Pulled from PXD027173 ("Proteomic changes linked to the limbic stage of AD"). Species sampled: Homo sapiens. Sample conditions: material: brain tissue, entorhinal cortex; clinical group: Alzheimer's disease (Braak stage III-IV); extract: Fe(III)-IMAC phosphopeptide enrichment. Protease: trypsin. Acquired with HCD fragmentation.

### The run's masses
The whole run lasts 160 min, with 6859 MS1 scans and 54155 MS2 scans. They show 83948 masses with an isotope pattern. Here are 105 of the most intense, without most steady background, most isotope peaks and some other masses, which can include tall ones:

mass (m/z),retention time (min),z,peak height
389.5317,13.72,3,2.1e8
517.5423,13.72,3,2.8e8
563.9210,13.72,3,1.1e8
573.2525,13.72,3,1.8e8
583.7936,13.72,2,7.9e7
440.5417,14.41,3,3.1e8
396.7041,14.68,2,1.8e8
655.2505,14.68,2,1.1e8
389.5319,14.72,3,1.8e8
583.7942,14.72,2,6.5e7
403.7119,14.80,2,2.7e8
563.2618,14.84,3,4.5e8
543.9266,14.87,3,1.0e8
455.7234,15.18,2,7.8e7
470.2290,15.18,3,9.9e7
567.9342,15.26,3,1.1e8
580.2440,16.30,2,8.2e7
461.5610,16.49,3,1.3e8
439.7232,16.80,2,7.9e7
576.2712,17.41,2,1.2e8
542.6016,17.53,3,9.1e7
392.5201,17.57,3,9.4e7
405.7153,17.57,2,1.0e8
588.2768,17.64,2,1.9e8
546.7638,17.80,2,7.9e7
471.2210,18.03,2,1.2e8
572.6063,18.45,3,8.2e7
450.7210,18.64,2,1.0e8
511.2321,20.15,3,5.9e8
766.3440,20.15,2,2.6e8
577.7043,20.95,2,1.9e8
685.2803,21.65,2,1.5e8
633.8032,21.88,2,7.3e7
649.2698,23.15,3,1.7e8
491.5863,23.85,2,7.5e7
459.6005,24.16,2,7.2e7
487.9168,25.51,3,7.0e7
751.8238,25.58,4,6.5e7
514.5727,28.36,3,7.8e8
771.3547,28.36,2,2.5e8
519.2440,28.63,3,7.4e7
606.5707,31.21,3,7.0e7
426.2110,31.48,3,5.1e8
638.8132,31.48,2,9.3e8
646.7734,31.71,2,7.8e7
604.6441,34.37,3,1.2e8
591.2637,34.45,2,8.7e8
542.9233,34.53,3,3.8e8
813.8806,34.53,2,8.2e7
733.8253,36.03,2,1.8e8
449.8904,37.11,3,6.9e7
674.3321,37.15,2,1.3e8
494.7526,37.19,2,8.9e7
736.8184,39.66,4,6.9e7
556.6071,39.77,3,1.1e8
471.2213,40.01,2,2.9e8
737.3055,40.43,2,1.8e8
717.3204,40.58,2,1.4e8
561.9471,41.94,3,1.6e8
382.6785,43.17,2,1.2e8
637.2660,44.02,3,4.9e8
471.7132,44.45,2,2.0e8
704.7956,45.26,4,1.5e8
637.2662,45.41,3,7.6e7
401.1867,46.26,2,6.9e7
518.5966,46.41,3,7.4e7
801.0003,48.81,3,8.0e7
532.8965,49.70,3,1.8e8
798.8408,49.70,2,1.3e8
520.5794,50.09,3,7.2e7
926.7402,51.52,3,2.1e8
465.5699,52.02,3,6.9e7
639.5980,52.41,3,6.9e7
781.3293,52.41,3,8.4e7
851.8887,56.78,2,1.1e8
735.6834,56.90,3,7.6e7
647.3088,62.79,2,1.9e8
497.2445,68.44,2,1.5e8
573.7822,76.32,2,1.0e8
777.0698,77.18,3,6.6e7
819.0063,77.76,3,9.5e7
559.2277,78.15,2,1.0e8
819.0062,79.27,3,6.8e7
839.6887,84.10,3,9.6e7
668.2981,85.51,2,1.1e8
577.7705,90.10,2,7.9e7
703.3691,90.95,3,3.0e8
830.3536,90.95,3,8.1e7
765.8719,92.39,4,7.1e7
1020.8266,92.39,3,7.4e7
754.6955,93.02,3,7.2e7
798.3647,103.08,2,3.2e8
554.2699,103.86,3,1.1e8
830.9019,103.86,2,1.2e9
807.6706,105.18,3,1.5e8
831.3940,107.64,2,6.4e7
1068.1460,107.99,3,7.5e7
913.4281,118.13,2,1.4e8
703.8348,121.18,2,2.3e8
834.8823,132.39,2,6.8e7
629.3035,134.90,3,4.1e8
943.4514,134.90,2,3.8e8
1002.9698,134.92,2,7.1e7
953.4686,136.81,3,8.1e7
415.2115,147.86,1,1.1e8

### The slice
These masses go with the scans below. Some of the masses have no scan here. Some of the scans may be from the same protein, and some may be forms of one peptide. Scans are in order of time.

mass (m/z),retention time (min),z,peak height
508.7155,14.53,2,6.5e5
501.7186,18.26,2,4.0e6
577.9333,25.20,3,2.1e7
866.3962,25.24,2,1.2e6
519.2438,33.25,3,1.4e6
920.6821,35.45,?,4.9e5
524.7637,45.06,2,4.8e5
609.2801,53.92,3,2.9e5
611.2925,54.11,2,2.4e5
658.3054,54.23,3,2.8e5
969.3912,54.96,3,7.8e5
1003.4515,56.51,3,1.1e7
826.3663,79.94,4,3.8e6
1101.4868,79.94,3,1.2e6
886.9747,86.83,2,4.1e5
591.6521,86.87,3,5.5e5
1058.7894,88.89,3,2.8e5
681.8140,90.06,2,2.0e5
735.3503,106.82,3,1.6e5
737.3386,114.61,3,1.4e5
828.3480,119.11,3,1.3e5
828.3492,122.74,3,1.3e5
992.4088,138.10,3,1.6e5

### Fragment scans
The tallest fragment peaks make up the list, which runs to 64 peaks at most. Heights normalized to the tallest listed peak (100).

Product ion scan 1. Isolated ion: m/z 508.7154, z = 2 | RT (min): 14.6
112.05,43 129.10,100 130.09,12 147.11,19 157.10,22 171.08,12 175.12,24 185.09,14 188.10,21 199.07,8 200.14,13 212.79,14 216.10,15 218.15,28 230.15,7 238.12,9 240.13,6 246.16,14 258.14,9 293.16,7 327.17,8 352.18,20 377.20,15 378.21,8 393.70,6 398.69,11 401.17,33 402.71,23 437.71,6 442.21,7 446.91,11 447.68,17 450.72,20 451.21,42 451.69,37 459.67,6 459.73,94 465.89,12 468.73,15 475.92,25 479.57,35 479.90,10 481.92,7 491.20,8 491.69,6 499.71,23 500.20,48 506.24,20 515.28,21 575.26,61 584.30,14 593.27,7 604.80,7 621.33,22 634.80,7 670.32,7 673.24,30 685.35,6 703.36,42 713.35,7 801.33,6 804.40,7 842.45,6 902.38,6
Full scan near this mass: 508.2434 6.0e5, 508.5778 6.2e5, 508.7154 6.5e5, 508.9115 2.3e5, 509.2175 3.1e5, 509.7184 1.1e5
Matched peaks: {"175.12": "y1", "188.10": "a2", "199.07": "b2-NH3", "216.10": "b2", "230.15": "TK internal", "246.16": "y2", "327.17": "b3-NH3", "352.18": "y6-H3PO4²⁺", "377.20": "y3", "401.17": "y6²⁺", "402.71": "y7-H3PO4²⁺", "451.69": "y7²⁺", "459.73": "prec-H3PO4²⁺", "499.71": "prec-H2O²⁺", "500.20": "prec-NH3²⁺", "506.24": "y4", "575.26": "y5-H3PO4", "673.24": "y5", "703.36": "y6-H3PO4", "801.33": "y6", "804.40": "y7-H3PO4", "902.38": "y7"}
Call: NTKS(+79.97)EMAR 99%

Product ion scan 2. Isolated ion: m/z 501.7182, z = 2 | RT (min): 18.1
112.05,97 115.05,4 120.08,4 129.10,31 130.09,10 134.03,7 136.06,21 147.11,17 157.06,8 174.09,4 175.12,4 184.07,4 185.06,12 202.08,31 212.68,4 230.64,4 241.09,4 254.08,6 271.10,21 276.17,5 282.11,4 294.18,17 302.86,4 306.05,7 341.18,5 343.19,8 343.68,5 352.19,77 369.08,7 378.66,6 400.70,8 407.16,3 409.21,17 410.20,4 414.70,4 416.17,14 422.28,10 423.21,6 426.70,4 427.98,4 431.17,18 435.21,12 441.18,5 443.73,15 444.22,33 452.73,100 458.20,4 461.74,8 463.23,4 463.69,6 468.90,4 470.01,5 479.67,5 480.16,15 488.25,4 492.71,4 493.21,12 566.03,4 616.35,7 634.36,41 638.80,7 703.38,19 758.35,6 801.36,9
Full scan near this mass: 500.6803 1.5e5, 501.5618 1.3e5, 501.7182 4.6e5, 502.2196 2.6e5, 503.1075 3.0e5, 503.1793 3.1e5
Matched peaks: {"120.08": "immonium F", "129.10": "y1-H2O", "130.09": "y1-NH3", "147.11": "y1", "174.09": "a2", "184.07": "b2-H2O", "185.06": "b2-NH3", "202.08": "b2", "271.10": "b3-H3PO4", "276.17": "y2-H2O", "294.18": "y2", "341.18": "PDK internal", "352.19": "y6-H3PO4²⁺", "369.08": "b3", "409.21": "y7-H3PO4²⁺", "422.28": "y3", "452.73": "prec-H3PO4²⁺", "458.20": "y7²⁺", "488.25": "PDKF internal", "492.71": "prec-H2O²⁺", "493.21": "prec-NH3²⁺", "616.35": "y5-H2O", "634.36": "y5", "703.38": "y6-H3PO4", "758.35": "b7-H3PO4", "801.36": "y6"}
Call: SNS(+79.97)PDKFK 99%

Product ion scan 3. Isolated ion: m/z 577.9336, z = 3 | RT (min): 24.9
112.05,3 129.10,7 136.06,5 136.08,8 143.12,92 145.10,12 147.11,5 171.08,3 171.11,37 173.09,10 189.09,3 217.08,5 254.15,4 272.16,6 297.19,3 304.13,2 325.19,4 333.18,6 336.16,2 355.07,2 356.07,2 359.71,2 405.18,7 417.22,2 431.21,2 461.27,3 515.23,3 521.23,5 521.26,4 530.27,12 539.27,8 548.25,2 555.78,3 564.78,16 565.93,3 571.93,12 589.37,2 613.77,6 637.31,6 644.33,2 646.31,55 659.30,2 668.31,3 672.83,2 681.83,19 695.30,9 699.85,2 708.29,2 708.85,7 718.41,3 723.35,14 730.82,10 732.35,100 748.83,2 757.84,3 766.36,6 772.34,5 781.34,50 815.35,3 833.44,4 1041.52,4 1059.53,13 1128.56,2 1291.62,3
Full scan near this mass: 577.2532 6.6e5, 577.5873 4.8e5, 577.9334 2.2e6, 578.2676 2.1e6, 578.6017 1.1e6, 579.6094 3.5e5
Matched peaks: {"129.10": "y1-H2O", "136.08": "immonium Y", "143.12": "a2", "145.10": "TA-CO internal", "147.11": "y1", "171.11": "b2", "173.09": "TA internal", "254.15": "b3-H2O", "272.16": "b3", "325.19": "b4-H2O", "333.18": "y3", "336.16": "TAY internal", "359.71": "y6²⁺", "417.22": "y7²⁺", "461.27": "y4", "521.23": "y13³⁺", "521.26": "y9-H2O²⁺", "530.27": "y9²⁺", "564.78": "y10-H3PO4²⁺", "571.93": "prec-H2O³⁺", "589.37": "y5", "613.77": "y10²⁺", "646.31": "y11-H3PO4²⁺", "681.83": "y12-H3PO4²⁺", "695.30": "y11²⁺", "718.41": "y6", "730.82": "y12²⁺", "732.35": "y13-H3PO4²⁺", "772.34": "y13-H2O²⁺", "781.34": "y13²⁺", "833.44": "y7", "1041.52": "y9-H2O", "1059.53": "y9", "1128.56": "y10-H3PO4", "1291.62": "y11-H3PO4"}
Call: AVTAYS(+79.97)PEDEKKGEK 99%

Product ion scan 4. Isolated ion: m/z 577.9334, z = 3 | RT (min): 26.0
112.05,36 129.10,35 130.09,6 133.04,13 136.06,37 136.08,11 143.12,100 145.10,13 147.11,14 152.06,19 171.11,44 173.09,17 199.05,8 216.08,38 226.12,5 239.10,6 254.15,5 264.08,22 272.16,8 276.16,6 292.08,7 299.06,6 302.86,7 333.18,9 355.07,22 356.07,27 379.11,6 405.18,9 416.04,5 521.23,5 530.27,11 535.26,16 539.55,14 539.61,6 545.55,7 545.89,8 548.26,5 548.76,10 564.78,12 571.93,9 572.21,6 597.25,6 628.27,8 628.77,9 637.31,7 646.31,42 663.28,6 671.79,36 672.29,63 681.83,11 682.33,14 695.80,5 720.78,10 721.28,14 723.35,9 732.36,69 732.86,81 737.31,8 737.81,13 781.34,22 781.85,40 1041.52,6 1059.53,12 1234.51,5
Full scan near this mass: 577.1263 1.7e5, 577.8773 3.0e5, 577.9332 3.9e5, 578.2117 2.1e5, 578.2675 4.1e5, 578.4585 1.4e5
Same precursor as scan 3. Shared peaks include that scan's b2, b3, y1, y3, y9, y9²⁺, y13²⁺ and y13³⁺.
Matched peaks: {"129.10": "y1-H2O", "130.09": "y1-NH3", "136.08": "immonium Y", "143.12": "a2", "147.11": "y1", "171.11": "b2", "254.15": "b3-H2O", "272.16": "b3", "276.16": "y2", "333.18": "y3", "521.23": "y13³⁺", "530.27": "y9²⁺", "564.78": "y10-H3PO4²⁺", "571.93": "prec-H2O³⁺", "646.31": "y11-H3PO4²⁺", "681.83": "y12-H3PO4²⁺", "682.33": "y12-H3PO4²⁺+i", "732.36": "y13-H3PO4²⁺", "732.86": "y13-H3PO4²⁺+i", "781.34": "y13²⁺", "781.85": "y13²⁺+i", "1041.52": "y9-H2O", "1059.53": "y9"}
Call: AVTAYS(+79.97)PEDEKKGEK 99%

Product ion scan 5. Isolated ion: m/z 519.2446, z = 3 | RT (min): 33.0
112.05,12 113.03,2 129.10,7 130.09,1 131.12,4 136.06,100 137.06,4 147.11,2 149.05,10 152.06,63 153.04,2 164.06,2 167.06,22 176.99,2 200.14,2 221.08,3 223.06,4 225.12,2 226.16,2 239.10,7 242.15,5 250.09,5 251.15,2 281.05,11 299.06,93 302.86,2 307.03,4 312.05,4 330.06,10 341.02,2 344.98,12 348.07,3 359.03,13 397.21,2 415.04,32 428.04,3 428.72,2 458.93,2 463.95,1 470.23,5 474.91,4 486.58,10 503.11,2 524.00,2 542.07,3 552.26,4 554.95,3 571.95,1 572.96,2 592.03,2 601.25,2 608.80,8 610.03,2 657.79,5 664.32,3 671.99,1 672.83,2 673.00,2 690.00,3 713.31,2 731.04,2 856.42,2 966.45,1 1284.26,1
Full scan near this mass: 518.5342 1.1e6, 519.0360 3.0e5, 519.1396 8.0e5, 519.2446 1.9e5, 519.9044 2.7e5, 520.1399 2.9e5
Matched peaks: {"129.10": "y1-H2O", "130.09": "y1-NH3", "147.11": "y1", "225.12": "b2-NH3", "242.15": "b2", "397.21": "y3", "486.58": "prec-H3PO4³⁺", "552.26": "y9-H3PO4²⁺", "601.25": "y9²⁺", "608.80": "y10-H3PO4²⁺", "657.79": "y10²⁺", "672.83": "y11-H3PO4²⁺", "713.31": "y11-NH3²⁺", "966.45": "y8-H3PO4"}
Call: LQLHES(+79.97)QKDYSK 70%; alternatively LQLHESQKDYS(+79.97)K 20%
Positional isomers that this scan does not fully resolve.

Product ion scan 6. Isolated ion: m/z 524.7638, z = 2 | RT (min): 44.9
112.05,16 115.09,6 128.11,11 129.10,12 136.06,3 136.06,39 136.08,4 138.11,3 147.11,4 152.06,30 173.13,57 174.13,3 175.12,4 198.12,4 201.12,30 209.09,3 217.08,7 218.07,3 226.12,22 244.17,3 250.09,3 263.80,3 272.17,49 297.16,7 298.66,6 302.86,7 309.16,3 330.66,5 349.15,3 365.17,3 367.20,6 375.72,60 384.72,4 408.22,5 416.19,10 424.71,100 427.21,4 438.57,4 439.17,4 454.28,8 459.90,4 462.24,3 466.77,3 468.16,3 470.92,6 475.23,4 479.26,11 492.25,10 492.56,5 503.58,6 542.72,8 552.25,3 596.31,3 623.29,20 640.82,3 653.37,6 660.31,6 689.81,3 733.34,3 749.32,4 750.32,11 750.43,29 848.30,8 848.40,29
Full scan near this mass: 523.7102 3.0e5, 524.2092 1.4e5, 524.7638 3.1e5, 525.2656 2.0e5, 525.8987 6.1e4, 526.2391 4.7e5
Matched peaks: {"173.13": "a2", "175.12": "y1", "198.12": "PQ-CO internal", "201.12": "b2", "226.12": "PQ internal", "272.17": "y2", "297.16": "PQA internal", "375.72": "y7-H3PO4²⁺", "408.22": "b4-H2O", "416.19": "y7-NH3²⁺", "424.71": "y7²⁺", "439.17": "y3", "454.28": "y4-H3PO4", "475.23": "y8²⁺", "479.26": "b5-H2O", "552.25": "y4", "623.29": "y5", "653.37": "y6-H3PO4", "733.34": "y6-H2O", "750.43": "y7-H3PO4", "848.40": "y7"}
Call: VTPQAIS(+79.97)PR 99%

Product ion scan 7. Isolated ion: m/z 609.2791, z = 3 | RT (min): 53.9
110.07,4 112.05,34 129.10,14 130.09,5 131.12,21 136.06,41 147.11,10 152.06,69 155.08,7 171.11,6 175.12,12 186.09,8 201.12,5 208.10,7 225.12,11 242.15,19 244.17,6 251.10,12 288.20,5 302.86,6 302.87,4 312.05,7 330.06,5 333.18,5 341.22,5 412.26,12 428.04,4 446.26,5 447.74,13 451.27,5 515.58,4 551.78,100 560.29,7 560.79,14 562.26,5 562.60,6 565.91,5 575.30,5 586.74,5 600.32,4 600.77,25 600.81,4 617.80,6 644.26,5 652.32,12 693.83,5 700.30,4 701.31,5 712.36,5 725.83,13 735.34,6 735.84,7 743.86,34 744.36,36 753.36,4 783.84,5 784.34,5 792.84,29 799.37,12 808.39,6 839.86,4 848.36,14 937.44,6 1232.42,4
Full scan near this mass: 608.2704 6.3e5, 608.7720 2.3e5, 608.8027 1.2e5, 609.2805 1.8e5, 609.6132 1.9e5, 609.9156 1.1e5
Matched peaks: {"110.07": "immonium H", "175.12": "y1", "225.12": "b2-NH3", "242.15": "b2", "288.20": "y2", "451.27": "y3", "586.74": "y9²⁺", "700.30": "y11²⁺", "743.86": "y13-H3PO4²⁺", "744.36": "y13-H3PO4²⁺+i", "783.84": "y13-H2O²⁺", "784.34": "y13-NH3²⁺", "792.84": "y13²⁺", "848.36": "y14-NH3²⁺", "937.44": "y8-H3PO4"}
Call: IQGQLNHSDS(+79.97)SQYIR 50%; alternatively IQGQLNHS(+79.97)DSSQYIR 25%; alternatively IQGQLNHSDSS(+79.97)QYIR 20%
Positional isomers that this scan does not fully resolve.

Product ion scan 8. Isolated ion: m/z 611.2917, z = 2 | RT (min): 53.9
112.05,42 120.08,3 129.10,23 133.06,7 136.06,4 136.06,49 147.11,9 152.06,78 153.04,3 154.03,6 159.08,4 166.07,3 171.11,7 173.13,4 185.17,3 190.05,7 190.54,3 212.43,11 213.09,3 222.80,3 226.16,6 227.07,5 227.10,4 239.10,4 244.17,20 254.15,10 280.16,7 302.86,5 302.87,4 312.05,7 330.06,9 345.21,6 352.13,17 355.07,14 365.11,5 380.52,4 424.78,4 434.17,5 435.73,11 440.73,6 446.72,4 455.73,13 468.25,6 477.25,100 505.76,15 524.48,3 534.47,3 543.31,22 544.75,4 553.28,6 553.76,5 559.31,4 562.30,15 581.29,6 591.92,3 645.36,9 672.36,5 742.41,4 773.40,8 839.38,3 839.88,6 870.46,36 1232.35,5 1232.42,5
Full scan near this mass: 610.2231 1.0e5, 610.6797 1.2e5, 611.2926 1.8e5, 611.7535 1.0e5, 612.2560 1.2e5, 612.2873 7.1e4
Matched peaks: {"129.10": "y1-H2O", "147.11": "y1", "171.11": "b2", "226.16": "y2-H2O", "227.10": "EP internal", "244.17": "y2", "254.15": "b3-H3PO4", "345.21": "y3", "352.13": "b3", "435.73": "y8²⁺", "477.25": "y9-H3PO4²⁺", "505.76": "y10-H3PO4²⁺", "543.31": "y5", "562.30": "prec-H3PO4²⁺", "581.29": "b6-H3PO4", "672.36": "y6", "773.40": "y7", "870.46": "y8"}
Call: LGT(+79.97)PTEPTTPK 99%

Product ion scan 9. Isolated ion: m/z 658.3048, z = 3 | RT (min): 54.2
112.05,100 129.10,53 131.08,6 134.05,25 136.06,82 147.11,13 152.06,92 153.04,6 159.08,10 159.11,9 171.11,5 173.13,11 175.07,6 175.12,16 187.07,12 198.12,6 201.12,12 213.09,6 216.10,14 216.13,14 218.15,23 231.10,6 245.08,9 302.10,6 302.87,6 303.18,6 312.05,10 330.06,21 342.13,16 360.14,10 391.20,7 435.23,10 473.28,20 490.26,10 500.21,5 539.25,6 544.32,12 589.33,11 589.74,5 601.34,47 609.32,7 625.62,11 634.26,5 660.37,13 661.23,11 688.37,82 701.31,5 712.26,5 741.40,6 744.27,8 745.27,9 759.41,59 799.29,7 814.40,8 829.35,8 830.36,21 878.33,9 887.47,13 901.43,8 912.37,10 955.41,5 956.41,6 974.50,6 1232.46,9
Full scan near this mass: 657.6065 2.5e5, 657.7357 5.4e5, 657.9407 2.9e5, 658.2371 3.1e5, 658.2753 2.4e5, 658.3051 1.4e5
Matched peaks: {"131.08": "a2", "159.08": "b2", "175.12": "y1", "216.10": "ASG internal", "303.18": "y2", "435.23": "y9-H2O²⁺", "473.28": "y4", "500.21": "b9²⁺", "544.32": "y5", "601.34": "y6", "634.26": "b12-H2O²⁺", "688.37": "y7", "701.31": "b7-H3PO4", "712.26": "b6", "741.40": "y8-H2O", "759.41": "y8", "799.29": "b7", "814.40": "b8-H3PO4", "887.47": "y9", "901.43": "b9-H3PO4", "912.37": "b8", "974.50": "y10"}
Call: SAKS(+79.97)EESLSSQASGAGLQR 85%; alternatively S(+79.97)AKSEESLSSQASGAGLQR 10%
Positional isomers that this scan does not fully resolve.

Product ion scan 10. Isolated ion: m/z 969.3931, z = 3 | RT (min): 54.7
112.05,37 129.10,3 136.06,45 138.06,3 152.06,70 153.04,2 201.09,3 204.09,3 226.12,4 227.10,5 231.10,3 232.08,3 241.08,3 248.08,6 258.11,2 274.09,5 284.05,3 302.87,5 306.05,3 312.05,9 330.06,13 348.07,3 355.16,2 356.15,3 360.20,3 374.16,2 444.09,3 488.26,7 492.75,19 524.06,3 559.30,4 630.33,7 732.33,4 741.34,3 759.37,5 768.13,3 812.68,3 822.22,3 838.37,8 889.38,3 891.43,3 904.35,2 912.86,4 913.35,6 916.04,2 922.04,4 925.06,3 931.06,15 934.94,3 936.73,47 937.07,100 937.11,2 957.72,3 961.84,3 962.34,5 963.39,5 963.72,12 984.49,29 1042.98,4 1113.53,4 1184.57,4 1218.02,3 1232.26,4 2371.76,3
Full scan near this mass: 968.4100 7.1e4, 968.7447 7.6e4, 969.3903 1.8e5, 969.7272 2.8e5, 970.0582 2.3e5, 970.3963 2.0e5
Matched peaks: -
Call: unknown

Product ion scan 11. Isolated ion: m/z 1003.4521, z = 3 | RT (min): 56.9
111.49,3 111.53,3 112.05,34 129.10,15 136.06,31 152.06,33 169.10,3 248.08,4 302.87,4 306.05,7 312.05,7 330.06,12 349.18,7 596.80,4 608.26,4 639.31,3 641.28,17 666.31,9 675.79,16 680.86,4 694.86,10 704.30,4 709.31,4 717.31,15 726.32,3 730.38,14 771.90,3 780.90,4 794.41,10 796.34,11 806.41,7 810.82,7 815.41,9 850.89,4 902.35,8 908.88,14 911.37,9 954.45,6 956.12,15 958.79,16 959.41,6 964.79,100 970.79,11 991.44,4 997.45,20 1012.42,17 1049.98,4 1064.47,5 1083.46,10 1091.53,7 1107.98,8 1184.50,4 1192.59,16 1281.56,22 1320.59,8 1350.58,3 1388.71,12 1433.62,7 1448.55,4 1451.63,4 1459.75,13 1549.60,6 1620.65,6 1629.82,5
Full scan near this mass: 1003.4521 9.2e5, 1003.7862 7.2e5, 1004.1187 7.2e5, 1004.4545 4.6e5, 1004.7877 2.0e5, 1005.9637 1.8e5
Matched peaks: {"169.10": "PA internal", "349.18": "y3", "596.80": "b11²⁺", "608.26": "y6", "641.28": "y13²⁺", "666.31": "b6", "675.79": "y14-H3PO4²⁺", "694.86": "b13²⁺", "709.31": "y7", "726.32": "y15-H3PO4²⁺", "730.38": "b14²⁺", "771.90": "b15-H2O²⁺", "780.90": "b15²⁺", "794.41": "b7", "796.34": "y8", "810.82": "y16²⁺", "815.41": "b16-H3PO4²⁺", "908.88": "y18²⁺", "911.37": "y9", "954.45": "b18-H2O²⁺", "959.41": "y19²⁺", "970.79": "prec-H3PO4³⁺", "997.45": "prec-H2O³⁺", "1012.42": "y10", "1083.46": "y11", "1091.53": "b10", "1107.98": "y22²⁺", "1184.50": "y12", "1192.59": "b11", "1281.56": "y13", "1320.59": "y26²⁺", "1350.58": "y14-H3PO4", "1388.71": "b13", "1448.55": "y14", "1451.63": "y15-H3PO4", "1459.75": "b14", "1549.60": "y15", "1620.65": "y16", "1629.82": "b16-H3PO4"}
Call: (-17.03)-QEKPAEKPAETPVATS(+79.97)PTATDSTSGDSSR 99%

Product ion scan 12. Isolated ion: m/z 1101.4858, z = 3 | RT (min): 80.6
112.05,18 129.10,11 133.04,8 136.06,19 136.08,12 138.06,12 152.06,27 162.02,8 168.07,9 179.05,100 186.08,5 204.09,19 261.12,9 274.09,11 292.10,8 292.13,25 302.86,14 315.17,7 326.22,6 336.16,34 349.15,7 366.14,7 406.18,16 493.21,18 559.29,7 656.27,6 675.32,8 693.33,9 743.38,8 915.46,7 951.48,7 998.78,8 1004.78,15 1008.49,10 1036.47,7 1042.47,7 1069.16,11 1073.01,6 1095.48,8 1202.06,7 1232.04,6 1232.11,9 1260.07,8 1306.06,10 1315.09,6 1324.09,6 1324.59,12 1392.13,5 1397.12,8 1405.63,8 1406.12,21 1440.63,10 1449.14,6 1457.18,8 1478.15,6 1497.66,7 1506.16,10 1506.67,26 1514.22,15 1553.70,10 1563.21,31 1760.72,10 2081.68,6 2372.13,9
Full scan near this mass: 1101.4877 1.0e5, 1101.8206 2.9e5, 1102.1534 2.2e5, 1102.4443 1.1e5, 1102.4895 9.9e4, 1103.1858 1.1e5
Matched peaks: {"129.10": "b2²⁺", "133.04": "immonium C(cam)", "136.08": "immonium Y", "179.05": "y1", "204.09": "b3-NH3²⁺", "292.13": "y2", "315.17": "ATAA internal", "326.22": "b3-H3PO4", "349.15": "y3", "406.18": "y4", "493.21": "y5", "559.29": "b10²⁺", "656.27": "y6", "675.32": "b6-H2O", "693.33": "b6", "743.38": "b14²⁺", "915.46": "b18²⁺", "1008.49": "b20²⁺", "1073.01": "b21²⁺", "1095.48": "prec-H2O³⁺", "1202.06": "b23²⁺", "1315.09": "b25-H2O²⁺", "1324.09": "b25²⁺", "1324.59": "b25²⁺+i", "1397.12": "b26-NH3²⁺", "1405.63": "b26²⁺", "1406.12": "b26²⁺+i", "1440.63": "b27-NH3²⁺", "1449.14": "b27²⁺", "1457.18": "b29-H3PO4²⁺", "1497.66": "b29-NH3²⁺", "1506.16": "b29²⁺", "1506.67": "b29²⁺+i", "1553.70": "b30-H2O²⁺"}
Call: KKS(+79.97)PATPQAKPDGVTATAADEEEDEYSGGLC(+57.02) 95%

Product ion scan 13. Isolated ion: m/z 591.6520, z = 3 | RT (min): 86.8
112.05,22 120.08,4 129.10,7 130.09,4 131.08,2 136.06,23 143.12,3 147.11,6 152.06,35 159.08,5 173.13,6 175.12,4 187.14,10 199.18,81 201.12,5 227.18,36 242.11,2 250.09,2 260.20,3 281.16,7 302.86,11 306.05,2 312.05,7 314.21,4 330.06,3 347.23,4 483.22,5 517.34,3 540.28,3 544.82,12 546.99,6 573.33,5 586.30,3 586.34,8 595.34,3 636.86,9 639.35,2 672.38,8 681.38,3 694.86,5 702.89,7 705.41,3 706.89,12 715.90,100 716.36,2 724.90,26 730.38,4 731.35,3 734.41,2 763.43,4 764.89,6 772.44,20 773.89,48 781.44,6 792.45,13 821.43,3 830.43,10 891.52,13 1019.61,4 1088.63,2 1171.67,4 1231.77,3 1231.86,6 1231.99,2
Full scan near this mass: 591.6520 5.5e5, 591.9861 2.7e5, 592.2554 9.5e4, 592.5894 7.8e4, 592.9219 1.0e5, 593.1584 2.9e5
Matched peaks: {"129.10": "y1-H2O", "130.09": "y1-NH3", "131.08": "SA-CO internal", "147.11": "y1", "159.08": "SA internal", "173.13": "LS-CO internal", "199.18": "a2", "201.12": "LS internal", "227.18": "b2", "260.20": "y2", "314.21": "b3", "347.23": "y3", "517.34": "y5", "544.82": "y11-H3PO4²⁺", "595.34": "y12-H3PO4²⁺", "681.38": "y14-H3PO4²⁺", "694.86": "y13²⁺", "705.41": "y7", "724.90": "y15-H3PO4²⁺", "730.38": "y14²⁺", "764.89": "y15-H2O²⁺", "773.89": "y15²⁺", "781.44": "y16-H3PO4²⁺", "792.45": "y8", "821.43": "y16-H2O²⁺", "830.43": "y16²⁺", "891.52": "y9", "1019.61": "y10", "1088.63": "y11-H3PO4"}
Call: ILSATTS(+79.97)KVSSTGLSLK 95%

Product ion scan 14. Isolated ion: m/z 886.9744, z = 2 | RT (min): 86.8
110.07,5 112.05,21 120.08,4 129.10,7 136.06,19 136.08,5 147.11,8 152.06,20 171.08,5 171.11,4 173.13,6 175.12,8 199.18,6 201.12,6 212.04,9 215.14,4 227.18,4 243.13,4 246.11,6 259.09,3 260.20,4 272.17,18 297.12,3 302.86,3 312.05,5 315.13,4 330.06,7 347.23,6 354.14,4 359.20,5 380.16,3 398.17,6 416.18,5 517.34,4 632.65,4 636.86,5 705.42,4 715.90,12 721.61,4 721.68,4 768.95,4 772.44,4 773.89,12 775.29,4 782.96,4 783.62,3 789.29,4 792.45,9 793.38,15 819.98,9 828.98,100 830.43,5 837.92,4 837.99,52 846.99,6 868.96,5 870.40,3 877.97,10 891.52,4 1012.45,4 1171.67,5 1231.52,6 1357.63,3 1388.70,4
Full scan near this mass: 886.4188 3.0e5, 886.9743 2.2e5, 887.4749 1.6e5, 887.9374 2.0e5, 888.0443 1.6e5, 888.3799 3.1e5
Matched peaks: {"129.10": "y1-H2O", "147.11": "y1", "199.18": "a2", "227.18": "b2", "246.11": "STG internal", "260.20": "y2", "347.23": "y3", "517.34": "y5", "705.42": "y7", "773.89": "y15²⁺", "792.45": "y8", "830.43": "y16²⁺", "837.99": "prec-H3PO4²⁺", "877.97": "prec-H2O²⁺", "891.52": "y9", "1388.70": "y13"}
Call: ILSATTS(+79.97)KVSSTGLSLK 50%; alternatively ILSATT(+79.97)SKVSSTGLSLK 30%; alternatively ILSAT(+79.97)TSKVSSTGLSLK 20%
Positional isomers that this scan does not fully resolve.

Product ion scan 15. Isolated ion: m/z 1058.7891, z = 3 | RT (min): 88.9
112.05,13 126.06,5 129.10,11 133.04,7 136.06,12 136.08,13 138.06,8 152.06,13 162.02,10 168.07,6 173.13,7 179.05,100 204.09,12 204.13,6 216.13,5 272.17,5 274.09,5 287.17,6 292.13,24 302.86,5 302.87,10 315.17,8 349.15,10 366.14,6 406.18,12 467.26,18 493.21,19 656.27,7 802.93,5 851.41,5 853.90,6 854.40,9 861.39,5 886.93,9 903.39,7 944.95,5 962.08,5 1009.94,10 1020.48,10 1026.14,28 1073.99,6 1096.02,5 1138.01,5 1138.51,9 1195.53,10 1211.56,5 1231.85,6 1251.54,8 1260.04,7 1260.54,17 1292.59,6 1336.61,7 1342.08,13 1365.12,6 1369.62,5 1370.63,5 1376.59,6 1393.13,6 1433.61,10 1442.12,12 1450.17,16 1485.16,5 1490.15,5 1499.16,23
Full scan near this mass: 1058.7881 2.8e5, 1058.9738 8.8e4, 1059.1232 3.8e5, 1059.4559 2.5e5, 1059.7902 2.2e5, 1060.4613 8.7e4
Relative to scan 12, this peptide measures about 128.09 Da lighter. The peaks in common include that scan's y1, y2, y3, y4, y5 and y6. Shifted by that mass, divided by the ion's charge: scan 12's b18²⁺ to 851.41 (b17²⁺ here), b23²⁺ to 1138.01 (b22²⁺ here), b25²⁺ to 1260.04 (b24²⁺ here), b29²⁺ to 1442.12 (b28²⁺ here).
Matched peaks: {"133.04": "immonium C(cam)", "136.08": "immonium Y", "179.05": "y1", "216.13": "b2", "292.13": "y2", "315.17": "ATAA internal", "349.15": "y3", "406.18": "y4", "467.26": "b5-H3PO4", "493.21": "y5", "656.27": "y6", "851.41": "b17²⁺", "861.39": "b8", "886.93": "b18²⁺", "1138.01": "b22²⁺", "1138.51": "b22²⁺+i", "1195.53": "b23²⁺", "1251.54": "b24-NH3²⁺", "1260.04": "b24²⁺", "1260.54": "b24²⁺+i", "1292.59": "b25-H3PO4²⁺", "1376.59": "b26-NH3²⁺", "1393.13": "b28-H3PO4²⁺", "1433.61": "b28-NH3²⁺", "1442.12": "b28²⁺", "1490.15": "b29-NH3²⁺"}
Call: KSPAT(+79.97)PQAKPDGVTATAADEEEDEYSGGLC(+57.02) 75%; alternatively KS(+79.97)PATPQAKPDGVTATAADEEEDEYSGGLC(+57.02) 15%; alternatively none of these 10%
Positional isomers that this scan does not fully resolve.

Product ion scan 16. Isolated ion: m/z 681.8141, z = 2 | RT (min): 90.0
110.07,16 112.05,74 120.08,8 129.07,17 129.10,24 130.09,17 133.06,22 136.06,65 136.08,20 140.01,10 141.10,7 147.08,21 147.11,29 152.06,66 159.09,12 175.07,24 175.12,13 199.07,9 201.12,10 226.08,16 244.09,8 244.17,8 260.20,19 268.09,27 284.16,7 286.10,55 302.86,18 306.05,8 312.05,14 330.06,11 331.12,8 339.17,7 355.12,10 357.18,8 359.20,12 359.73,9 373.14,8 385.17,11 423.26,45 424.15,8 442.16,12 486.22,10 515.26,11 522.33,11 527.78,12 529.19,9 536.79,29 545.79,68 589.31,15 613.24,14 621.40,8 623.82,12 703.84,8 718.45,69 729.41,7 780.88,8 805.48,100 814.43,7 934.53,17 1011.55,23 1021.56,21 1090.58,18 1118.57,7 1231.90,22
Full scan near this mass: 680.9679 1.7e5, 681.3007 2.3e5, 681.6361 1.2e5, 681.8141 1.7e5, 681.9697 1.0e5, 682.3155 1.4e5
Matched peaks: {"129.10": "y1-H2O", "130.09": "y1-NH3", "136.08": "immonium Y", "147.08": "a2", "147.11": "y1", "175.07": "b2", "244.09": "b3-H3PO4", "260.20": "y2", "284.16": "SPV internal", "331.12": "b4-H3PO4", "359.73": "y6²⁺", "423.26": "y3", "522.33": "y4", "545.79": "y10-H3PO4²⁺", "589.31": "y11-H3PO4²⁺", "621.40": "y5", "718.45": "y6", "805.48": "y7", "934.53": "y8", "1021.56": "y9", "1090.58": "y10-H3PO4"}
Call: SSS(+79.97)SESPVVYLK 98%

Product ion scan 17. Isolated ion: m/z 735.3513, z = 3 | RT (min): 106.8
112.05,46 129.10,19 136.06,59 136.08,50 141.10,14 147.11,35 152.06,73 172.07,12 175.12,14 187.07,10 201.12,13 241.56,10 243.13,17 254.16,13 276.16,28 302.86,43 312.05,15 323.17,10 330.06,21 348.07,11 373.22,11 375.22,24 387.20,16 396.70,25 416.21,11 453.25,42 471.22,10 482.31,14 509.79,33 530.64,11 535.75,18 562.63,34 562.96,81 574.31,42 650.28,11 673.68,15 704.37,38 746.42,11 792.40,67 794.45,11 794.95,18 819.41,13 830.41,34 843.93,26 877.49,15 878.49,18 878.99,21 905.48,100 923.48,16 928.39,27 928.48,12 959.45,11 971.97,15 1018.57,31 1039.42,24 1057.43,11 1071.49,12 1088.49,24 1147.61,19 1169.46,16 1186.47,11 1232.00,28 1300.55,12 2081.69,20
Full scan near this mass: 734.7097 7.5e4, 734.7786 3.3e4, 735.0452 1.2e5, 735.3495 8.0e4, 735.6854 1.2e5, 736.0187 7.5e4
Matched peaks: {"129.10": "y1-H2O", "147.11": "y1", "187.07": "EG internal", "243.13": "LE internal", "254.16": "b2", "276.16": "y2", "375.22": "y3", "387.20": "y7-H3PO4²⁺", "396.70": "b8²⁺", "453.25": "b9²⁺", "509.79": "b10²⁺", "574.31": "b11²⁺", "650.28": "y11²⁺", "704.37": "y6", "792.40": "b8", "830.41": "y8-H3PO4", "877.49": "a9", "905.48": "b9", "928.39": "y8", "959.45": "y9-H3PO4", "1018.57": "b10", "1039.42": "y9-H2O", "1057.43": "y9", "1088.49": "y10-H3PO4", "1147.61": "b11", "1186.47": "y10"}
Call: RPGPSPEALLEEGS(+79.97)PTMVEK 98%

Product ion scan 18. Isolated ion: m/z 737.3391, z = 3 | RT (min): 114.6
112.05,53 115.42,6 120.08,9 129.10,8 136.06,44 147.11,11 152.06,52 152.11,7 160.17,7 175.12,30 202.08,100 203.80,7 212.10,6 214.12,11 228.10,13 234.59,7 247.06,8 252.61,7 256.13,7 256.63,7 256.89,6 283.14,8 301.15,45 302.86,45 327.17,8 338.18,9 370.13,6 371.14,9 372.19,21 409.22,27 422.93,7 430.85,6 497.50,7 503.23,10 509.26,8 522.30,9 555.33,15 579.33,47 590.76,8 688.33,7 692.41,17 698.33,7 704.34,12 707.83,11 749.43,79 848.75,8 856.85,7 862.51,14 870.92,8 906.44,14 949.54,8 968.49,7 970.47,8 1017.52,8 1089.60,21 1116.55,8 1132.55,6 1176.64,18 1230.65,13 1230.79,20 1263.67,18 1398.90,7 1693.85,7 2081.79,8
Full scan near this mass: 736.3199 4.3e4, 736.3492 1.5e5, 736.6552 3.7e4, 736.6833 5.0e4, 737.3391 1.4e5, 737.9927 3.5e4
Matched peaks: {"175.12": "y1", "202.08": "b2", "214.12": "NV internal", "283.14": "b3-H2O", "301.15": "b3", "338.18": "y2", "372.19": "b4", "409.22": "y3", "522.30": "y4", "579.33": "y5", "688.33": "b8", "692.41": "y6", "704.34": "prec-H3PO4³⁺", "749.43": "y7", "862.51": "y8", "949.54": "y9", "1089.60": "y11-H3PO4", "1116.55": "y10", "1176.64": "y12-H3PO4", "1263.67": "y13-H3PO4"}
Call: SNVASSAAC(+57.02)SSAS(+79.97)SLGLGLAYR at M+1 90%; alternatively SNVASSAAC(+57.02)SSASS(+79.97)LGLGLAYR at M+1 5%
Positional isomers that this scan does not fully resolve.

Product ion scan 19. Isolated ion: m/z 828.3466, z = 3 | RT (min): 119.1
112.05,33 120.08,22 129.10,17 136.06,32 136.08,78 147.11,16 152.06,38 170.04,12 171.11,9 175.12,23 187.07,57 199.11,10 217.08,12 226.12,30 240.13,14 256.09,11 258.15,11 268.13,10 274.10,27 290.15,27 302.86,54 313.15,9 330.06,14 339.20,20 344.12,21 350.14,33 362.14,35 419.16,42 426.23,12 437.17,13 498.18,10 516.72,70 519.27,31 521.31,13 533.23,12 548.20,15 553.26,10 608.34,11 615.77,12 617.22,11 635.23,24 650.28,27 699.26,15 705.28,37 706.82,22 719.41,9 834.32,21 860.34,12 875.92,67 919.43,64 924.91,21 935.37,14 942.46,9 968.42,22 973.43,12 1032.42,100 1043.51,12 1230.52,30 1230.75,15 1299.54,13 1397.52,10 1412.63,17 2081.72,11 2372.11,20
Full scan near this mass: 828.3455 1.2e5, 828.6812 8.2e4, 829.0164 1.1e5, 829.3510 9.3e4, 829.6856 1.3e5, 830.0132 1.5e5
Matched peaks: {"136.08": "immonium Y", "171.11": "PT-CO internal", "175.12": "y1", "187.07": "GE internal", "199.11": "PT internal", "217.08": "ES internal", "226.12": "PQ internal", "256.09": "GES-H2O internal", "274.10": "GES internal", "290.15": "y2", "313.15": "SPQ internal", "339.20": "PQL internal", "344.12": "b3-H2O", "350.14": "YGE internal", "362.14": "b3", "419.16": "b4", "426.23": "SPQL internal", "437.17": "SYGE internal", "516.72": "y9²⁺", "533.23": "y4", "548.20": "b5", "615.77": "y11²⁺", "617.22": "b6-H2O", "635.23": "b6", "650.28": "y12-H3PO4²⁺", "699.26": "y12²⁺", "705.28": "y6", "706.82": "y13-H3PO4²⁺", "834.32": "y7", "860.34": "b8", "875.92": "y16-H3PO4²⁺", "919.43": "y17-H3PO4²⁺", "924.91": "y16²⁺", "935.37": "y8", "968.42": "y17²⁺", "973.43": "b9", "1032.42": "y9", "1230.52": "y11", "1299.54": "y12-H3PO4", "1397.52": "y12", "1412.63": "y13-H3PO4"}
Call: (-17.03)-QSYGESPQLLS(+79.97)PTPTEGDQDDR 99%

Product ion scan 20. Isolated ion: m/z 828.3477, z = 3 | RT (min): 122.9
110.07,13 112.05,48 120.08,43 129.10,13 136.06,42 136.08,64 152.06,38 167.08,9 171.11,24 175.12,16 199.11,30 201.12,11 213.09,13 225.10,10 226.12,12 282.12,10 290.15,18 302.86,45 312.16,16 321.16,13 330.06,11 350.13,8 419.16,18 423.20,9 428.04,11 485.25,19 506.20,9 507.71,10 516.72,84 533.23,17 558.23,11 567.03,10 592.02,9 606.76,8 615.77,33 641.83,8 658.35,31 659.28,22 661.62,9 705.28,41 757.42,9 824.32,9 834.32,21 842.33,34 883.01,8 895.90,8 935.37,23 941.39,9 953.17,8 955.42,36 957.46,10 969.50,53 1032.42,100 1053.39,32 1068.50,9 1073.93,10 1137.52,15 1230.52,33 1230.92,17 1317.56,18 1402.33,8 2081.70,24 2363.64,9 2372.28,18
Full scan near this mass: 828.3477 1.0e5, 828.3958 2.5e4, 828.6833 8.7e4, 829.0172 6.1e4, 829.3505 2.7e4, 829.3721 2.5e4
Same precursor as scan 19, but 4 min later. A modification may sit on another residue here, which would move the fragments between the two sites. Shared peaks include scan 19's y4, y6, y7, y8, y9, y9²⁺, y11 and y11²⁺.
Matched peaks: {"136.08": "immonium Y", "171.11": "PT-CO internal", "175.12": "y1", "199.11": "PT internal", "201.12": "LS internal", "226.12": "PQ internal", "290.15": "y2", "350.13": "YGE internal", "419.16": "b4", "506.20": "S(+79.97)PQL internal", "507.71": "y9-H2O²⁺", "516.72": "y9²⁺", "533.23": "y4", "558.23": "y10-H2O²⁺", "606.76": "y11-H2O²⁺", "615.77": "y11²⁺", "659.28": "y12²⁺", "705.28": "y6", "834.32": "y7", "842.33": "b8-H3PO4", "935.37": "y8", "955.42": "b9-H3PO4", "1032.42": "y9", "1053.39": "b9", "1068.50": "b10-H3PO4", "1137.52": "y21-H3PO4²⁺", "1230.52": "y11", "1317.56": "y12"}
Call: (-17.03)-QSYGES(+79.97)PQLLSPTPTEGDQDDR 98%

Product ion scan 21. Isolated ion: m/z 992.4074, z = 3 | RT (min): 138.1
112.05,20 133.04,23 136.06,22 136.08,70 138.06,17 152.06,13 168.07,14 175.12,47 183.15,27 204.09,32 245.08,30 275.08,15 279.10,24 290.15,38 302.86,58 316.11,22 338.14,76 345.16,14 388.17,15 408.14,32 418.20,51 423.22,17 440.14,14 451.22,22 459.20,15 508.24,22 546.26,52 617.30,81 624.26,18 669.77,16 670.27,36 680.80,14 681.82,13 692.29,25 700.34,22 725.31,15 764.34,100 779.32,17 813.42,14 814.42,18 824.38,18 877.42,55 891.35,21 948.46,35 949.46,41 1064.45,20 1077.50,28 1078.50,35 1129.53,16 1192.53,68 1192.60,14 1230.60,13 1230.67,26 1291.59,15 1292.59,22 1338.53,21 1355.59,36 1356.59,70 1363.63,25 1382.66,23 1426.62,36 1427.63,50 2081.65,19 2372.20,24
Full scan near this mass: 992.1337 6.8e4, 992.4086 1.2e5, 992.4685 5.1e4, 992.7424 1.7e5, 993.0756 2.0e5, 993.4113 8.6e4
Matched peaks: {"133.04": "immonium C(cam)", "136.08": "immonium Y", "175.12": "y1", "245.08": "DE internal", "275.08": "NC(+57.02) internal", "279.10": "YD internal", "290.15": "y2", "316.11": "DEA internal", "338.14": "b3", "345.16": "C(+57.02)LA internal", "388.17": "NC(+57.02)L internal", "408.14": "YDE internal", "418.20": "y3", "423.22": "a4", "451.22": "b4", "459.20": "NC(+57.02)LA internal", "508.24": "b5", "546.26": "y4", "617.30": "y5", "692.29": "b7-H3PO4", "700.34": "y6-CH4SO", "764.34": "y6", "779.32": "b8-H3PO4", "813.42": "y7-CH4SO", "877.42": "y7", "948.46": "y8", "949.46": "y8+i", "1064.45": "b11-H3PO4", "1077.50": "y9", "1078.50": "y9+i", "1192.53": "y10", "1291.59": "y11-CH4SO", "1292.59": "y11-CH4SO+i", "1338.53": "b13-H3PO4", "1355.59": "y11", "1426.62": "y12", "1427.63": "y12+i"}
Call: (-17.03)-QEPLGS(+79.97)DSEGVNC(+57.02)LAYDEAIM(+15.99)AQQDR 65%; alternatively (-17.03)-QEPLGSDS(+79.97)EGVNC(+57.02)LAYDEAIM(+15.99)AQQDR 35%
Positional isomers that this scan does not fully resolve.

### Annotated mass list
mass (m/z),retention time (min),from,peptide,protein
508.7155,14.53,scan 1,NTKS(+79.97)EMAR,INA
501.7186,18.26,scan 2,SNS(+79.97)PDKFK,CCDC6
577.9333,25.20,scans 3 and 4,AVTAYS(+79.97)PEDEKKGEK,KIAA0513
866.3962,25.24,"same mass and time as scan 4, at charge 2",AVTAYS(+79.97)PEDEKKGEK,KIAA0513
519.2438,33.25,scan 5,LQLHES(+79.97)QKDYSK (site uncertain),a variant or close relative of CTTN
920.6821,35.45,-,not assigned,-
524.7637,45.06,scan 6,VTPQAIS(+79.97)PR,ARHGAP33
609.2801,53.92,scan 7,IQGQLNHSDS(+79.97)SQYIR (site uncertain),EVI5L
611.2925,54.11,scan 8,LGT(+79.97)PTEPTTPK,ARHGAP33
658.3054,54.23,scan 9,SAKS(+79.97)EESLSSQASGAGLQR (site uncertain),ARHGAP33
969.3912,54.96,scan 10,not assigned,-
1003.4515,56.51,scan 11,(-17.03)-QEKPAEKPAETPVATS(+79.97)PTATDSTSGDSSR,RAD23B
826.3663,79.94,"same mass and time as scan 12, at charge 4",KKS(+79.97)PATPQAKPDGVTATAADEEEDEYSGGLC(+57.02),NAPG
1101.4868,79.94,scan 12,KKS(+79.97)PATPQAKPDGVTATAADEEEDEYSGGLC(+57.02),NAPG
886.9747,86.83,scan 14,ILSATTS(+79.97)KVSSTGLSLK (site uncertain),INA
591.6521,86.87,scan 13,ILSATTS(+79.97)KVSSTGLSLK,INA
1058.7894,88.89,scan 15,KSPAT(+79.97)PQAKPDGVTATAADEEEDEYSGGLC(+57.02) (site uncertain),NAPG
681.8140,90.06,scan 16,SSS(+79.97)SESPVVYLK,DGKG
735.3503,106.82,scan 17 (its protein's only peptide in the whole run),RPGPSPEALLEEGS(+79.97)PTMVEK,ANO8 (rests on one peptide)
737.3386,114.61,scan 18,SNVASSAAC(+57.02)SSAS(+79.97)SLGLGLAYR at M+1 (site uncertain),INA
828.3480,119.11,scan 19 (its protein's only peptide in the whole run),(-17.03)-QSYGESPQLLS(+79.97)PTPTEGDQDDR,ABLIM2 (or a close relative) (rests on one peptide)
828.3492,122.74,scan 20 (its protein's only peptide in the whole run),(-17.03)-QSYGES(+79.97)PQLLSPTPTEGDQDDR,ABLIM2 (or a close relative) (rests on one peptide)
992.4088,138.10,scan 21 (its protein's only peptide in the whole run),(-17.03)-QEPLGS(+79.97)DSEGVNC(+57.02)LAYDEAIM(+15.99)AQQDR (site uncertain),OTUB1 (rests on one peptide)

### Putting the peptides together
- Scans 1, 13, 14 and 18: 3 peptides of Alpha-internexin (INA, Q16352). These scans cover residues 46-67, 367-374 and 431-447 of its 499 residues.
- Scans 6, 8 and 9: 3 peptides of Rho GTPase-activating protein 33 (ARHGAP33, O14559). These scans cover residues 556-566, 633-651 and 774-782 of its 1287 residues.
- Scans 12 and 15: 2 peptides of Gamma-soluble NSF attachment protein (NAPG, Q99747). These scans cover residues 282-312 of its 312 residues.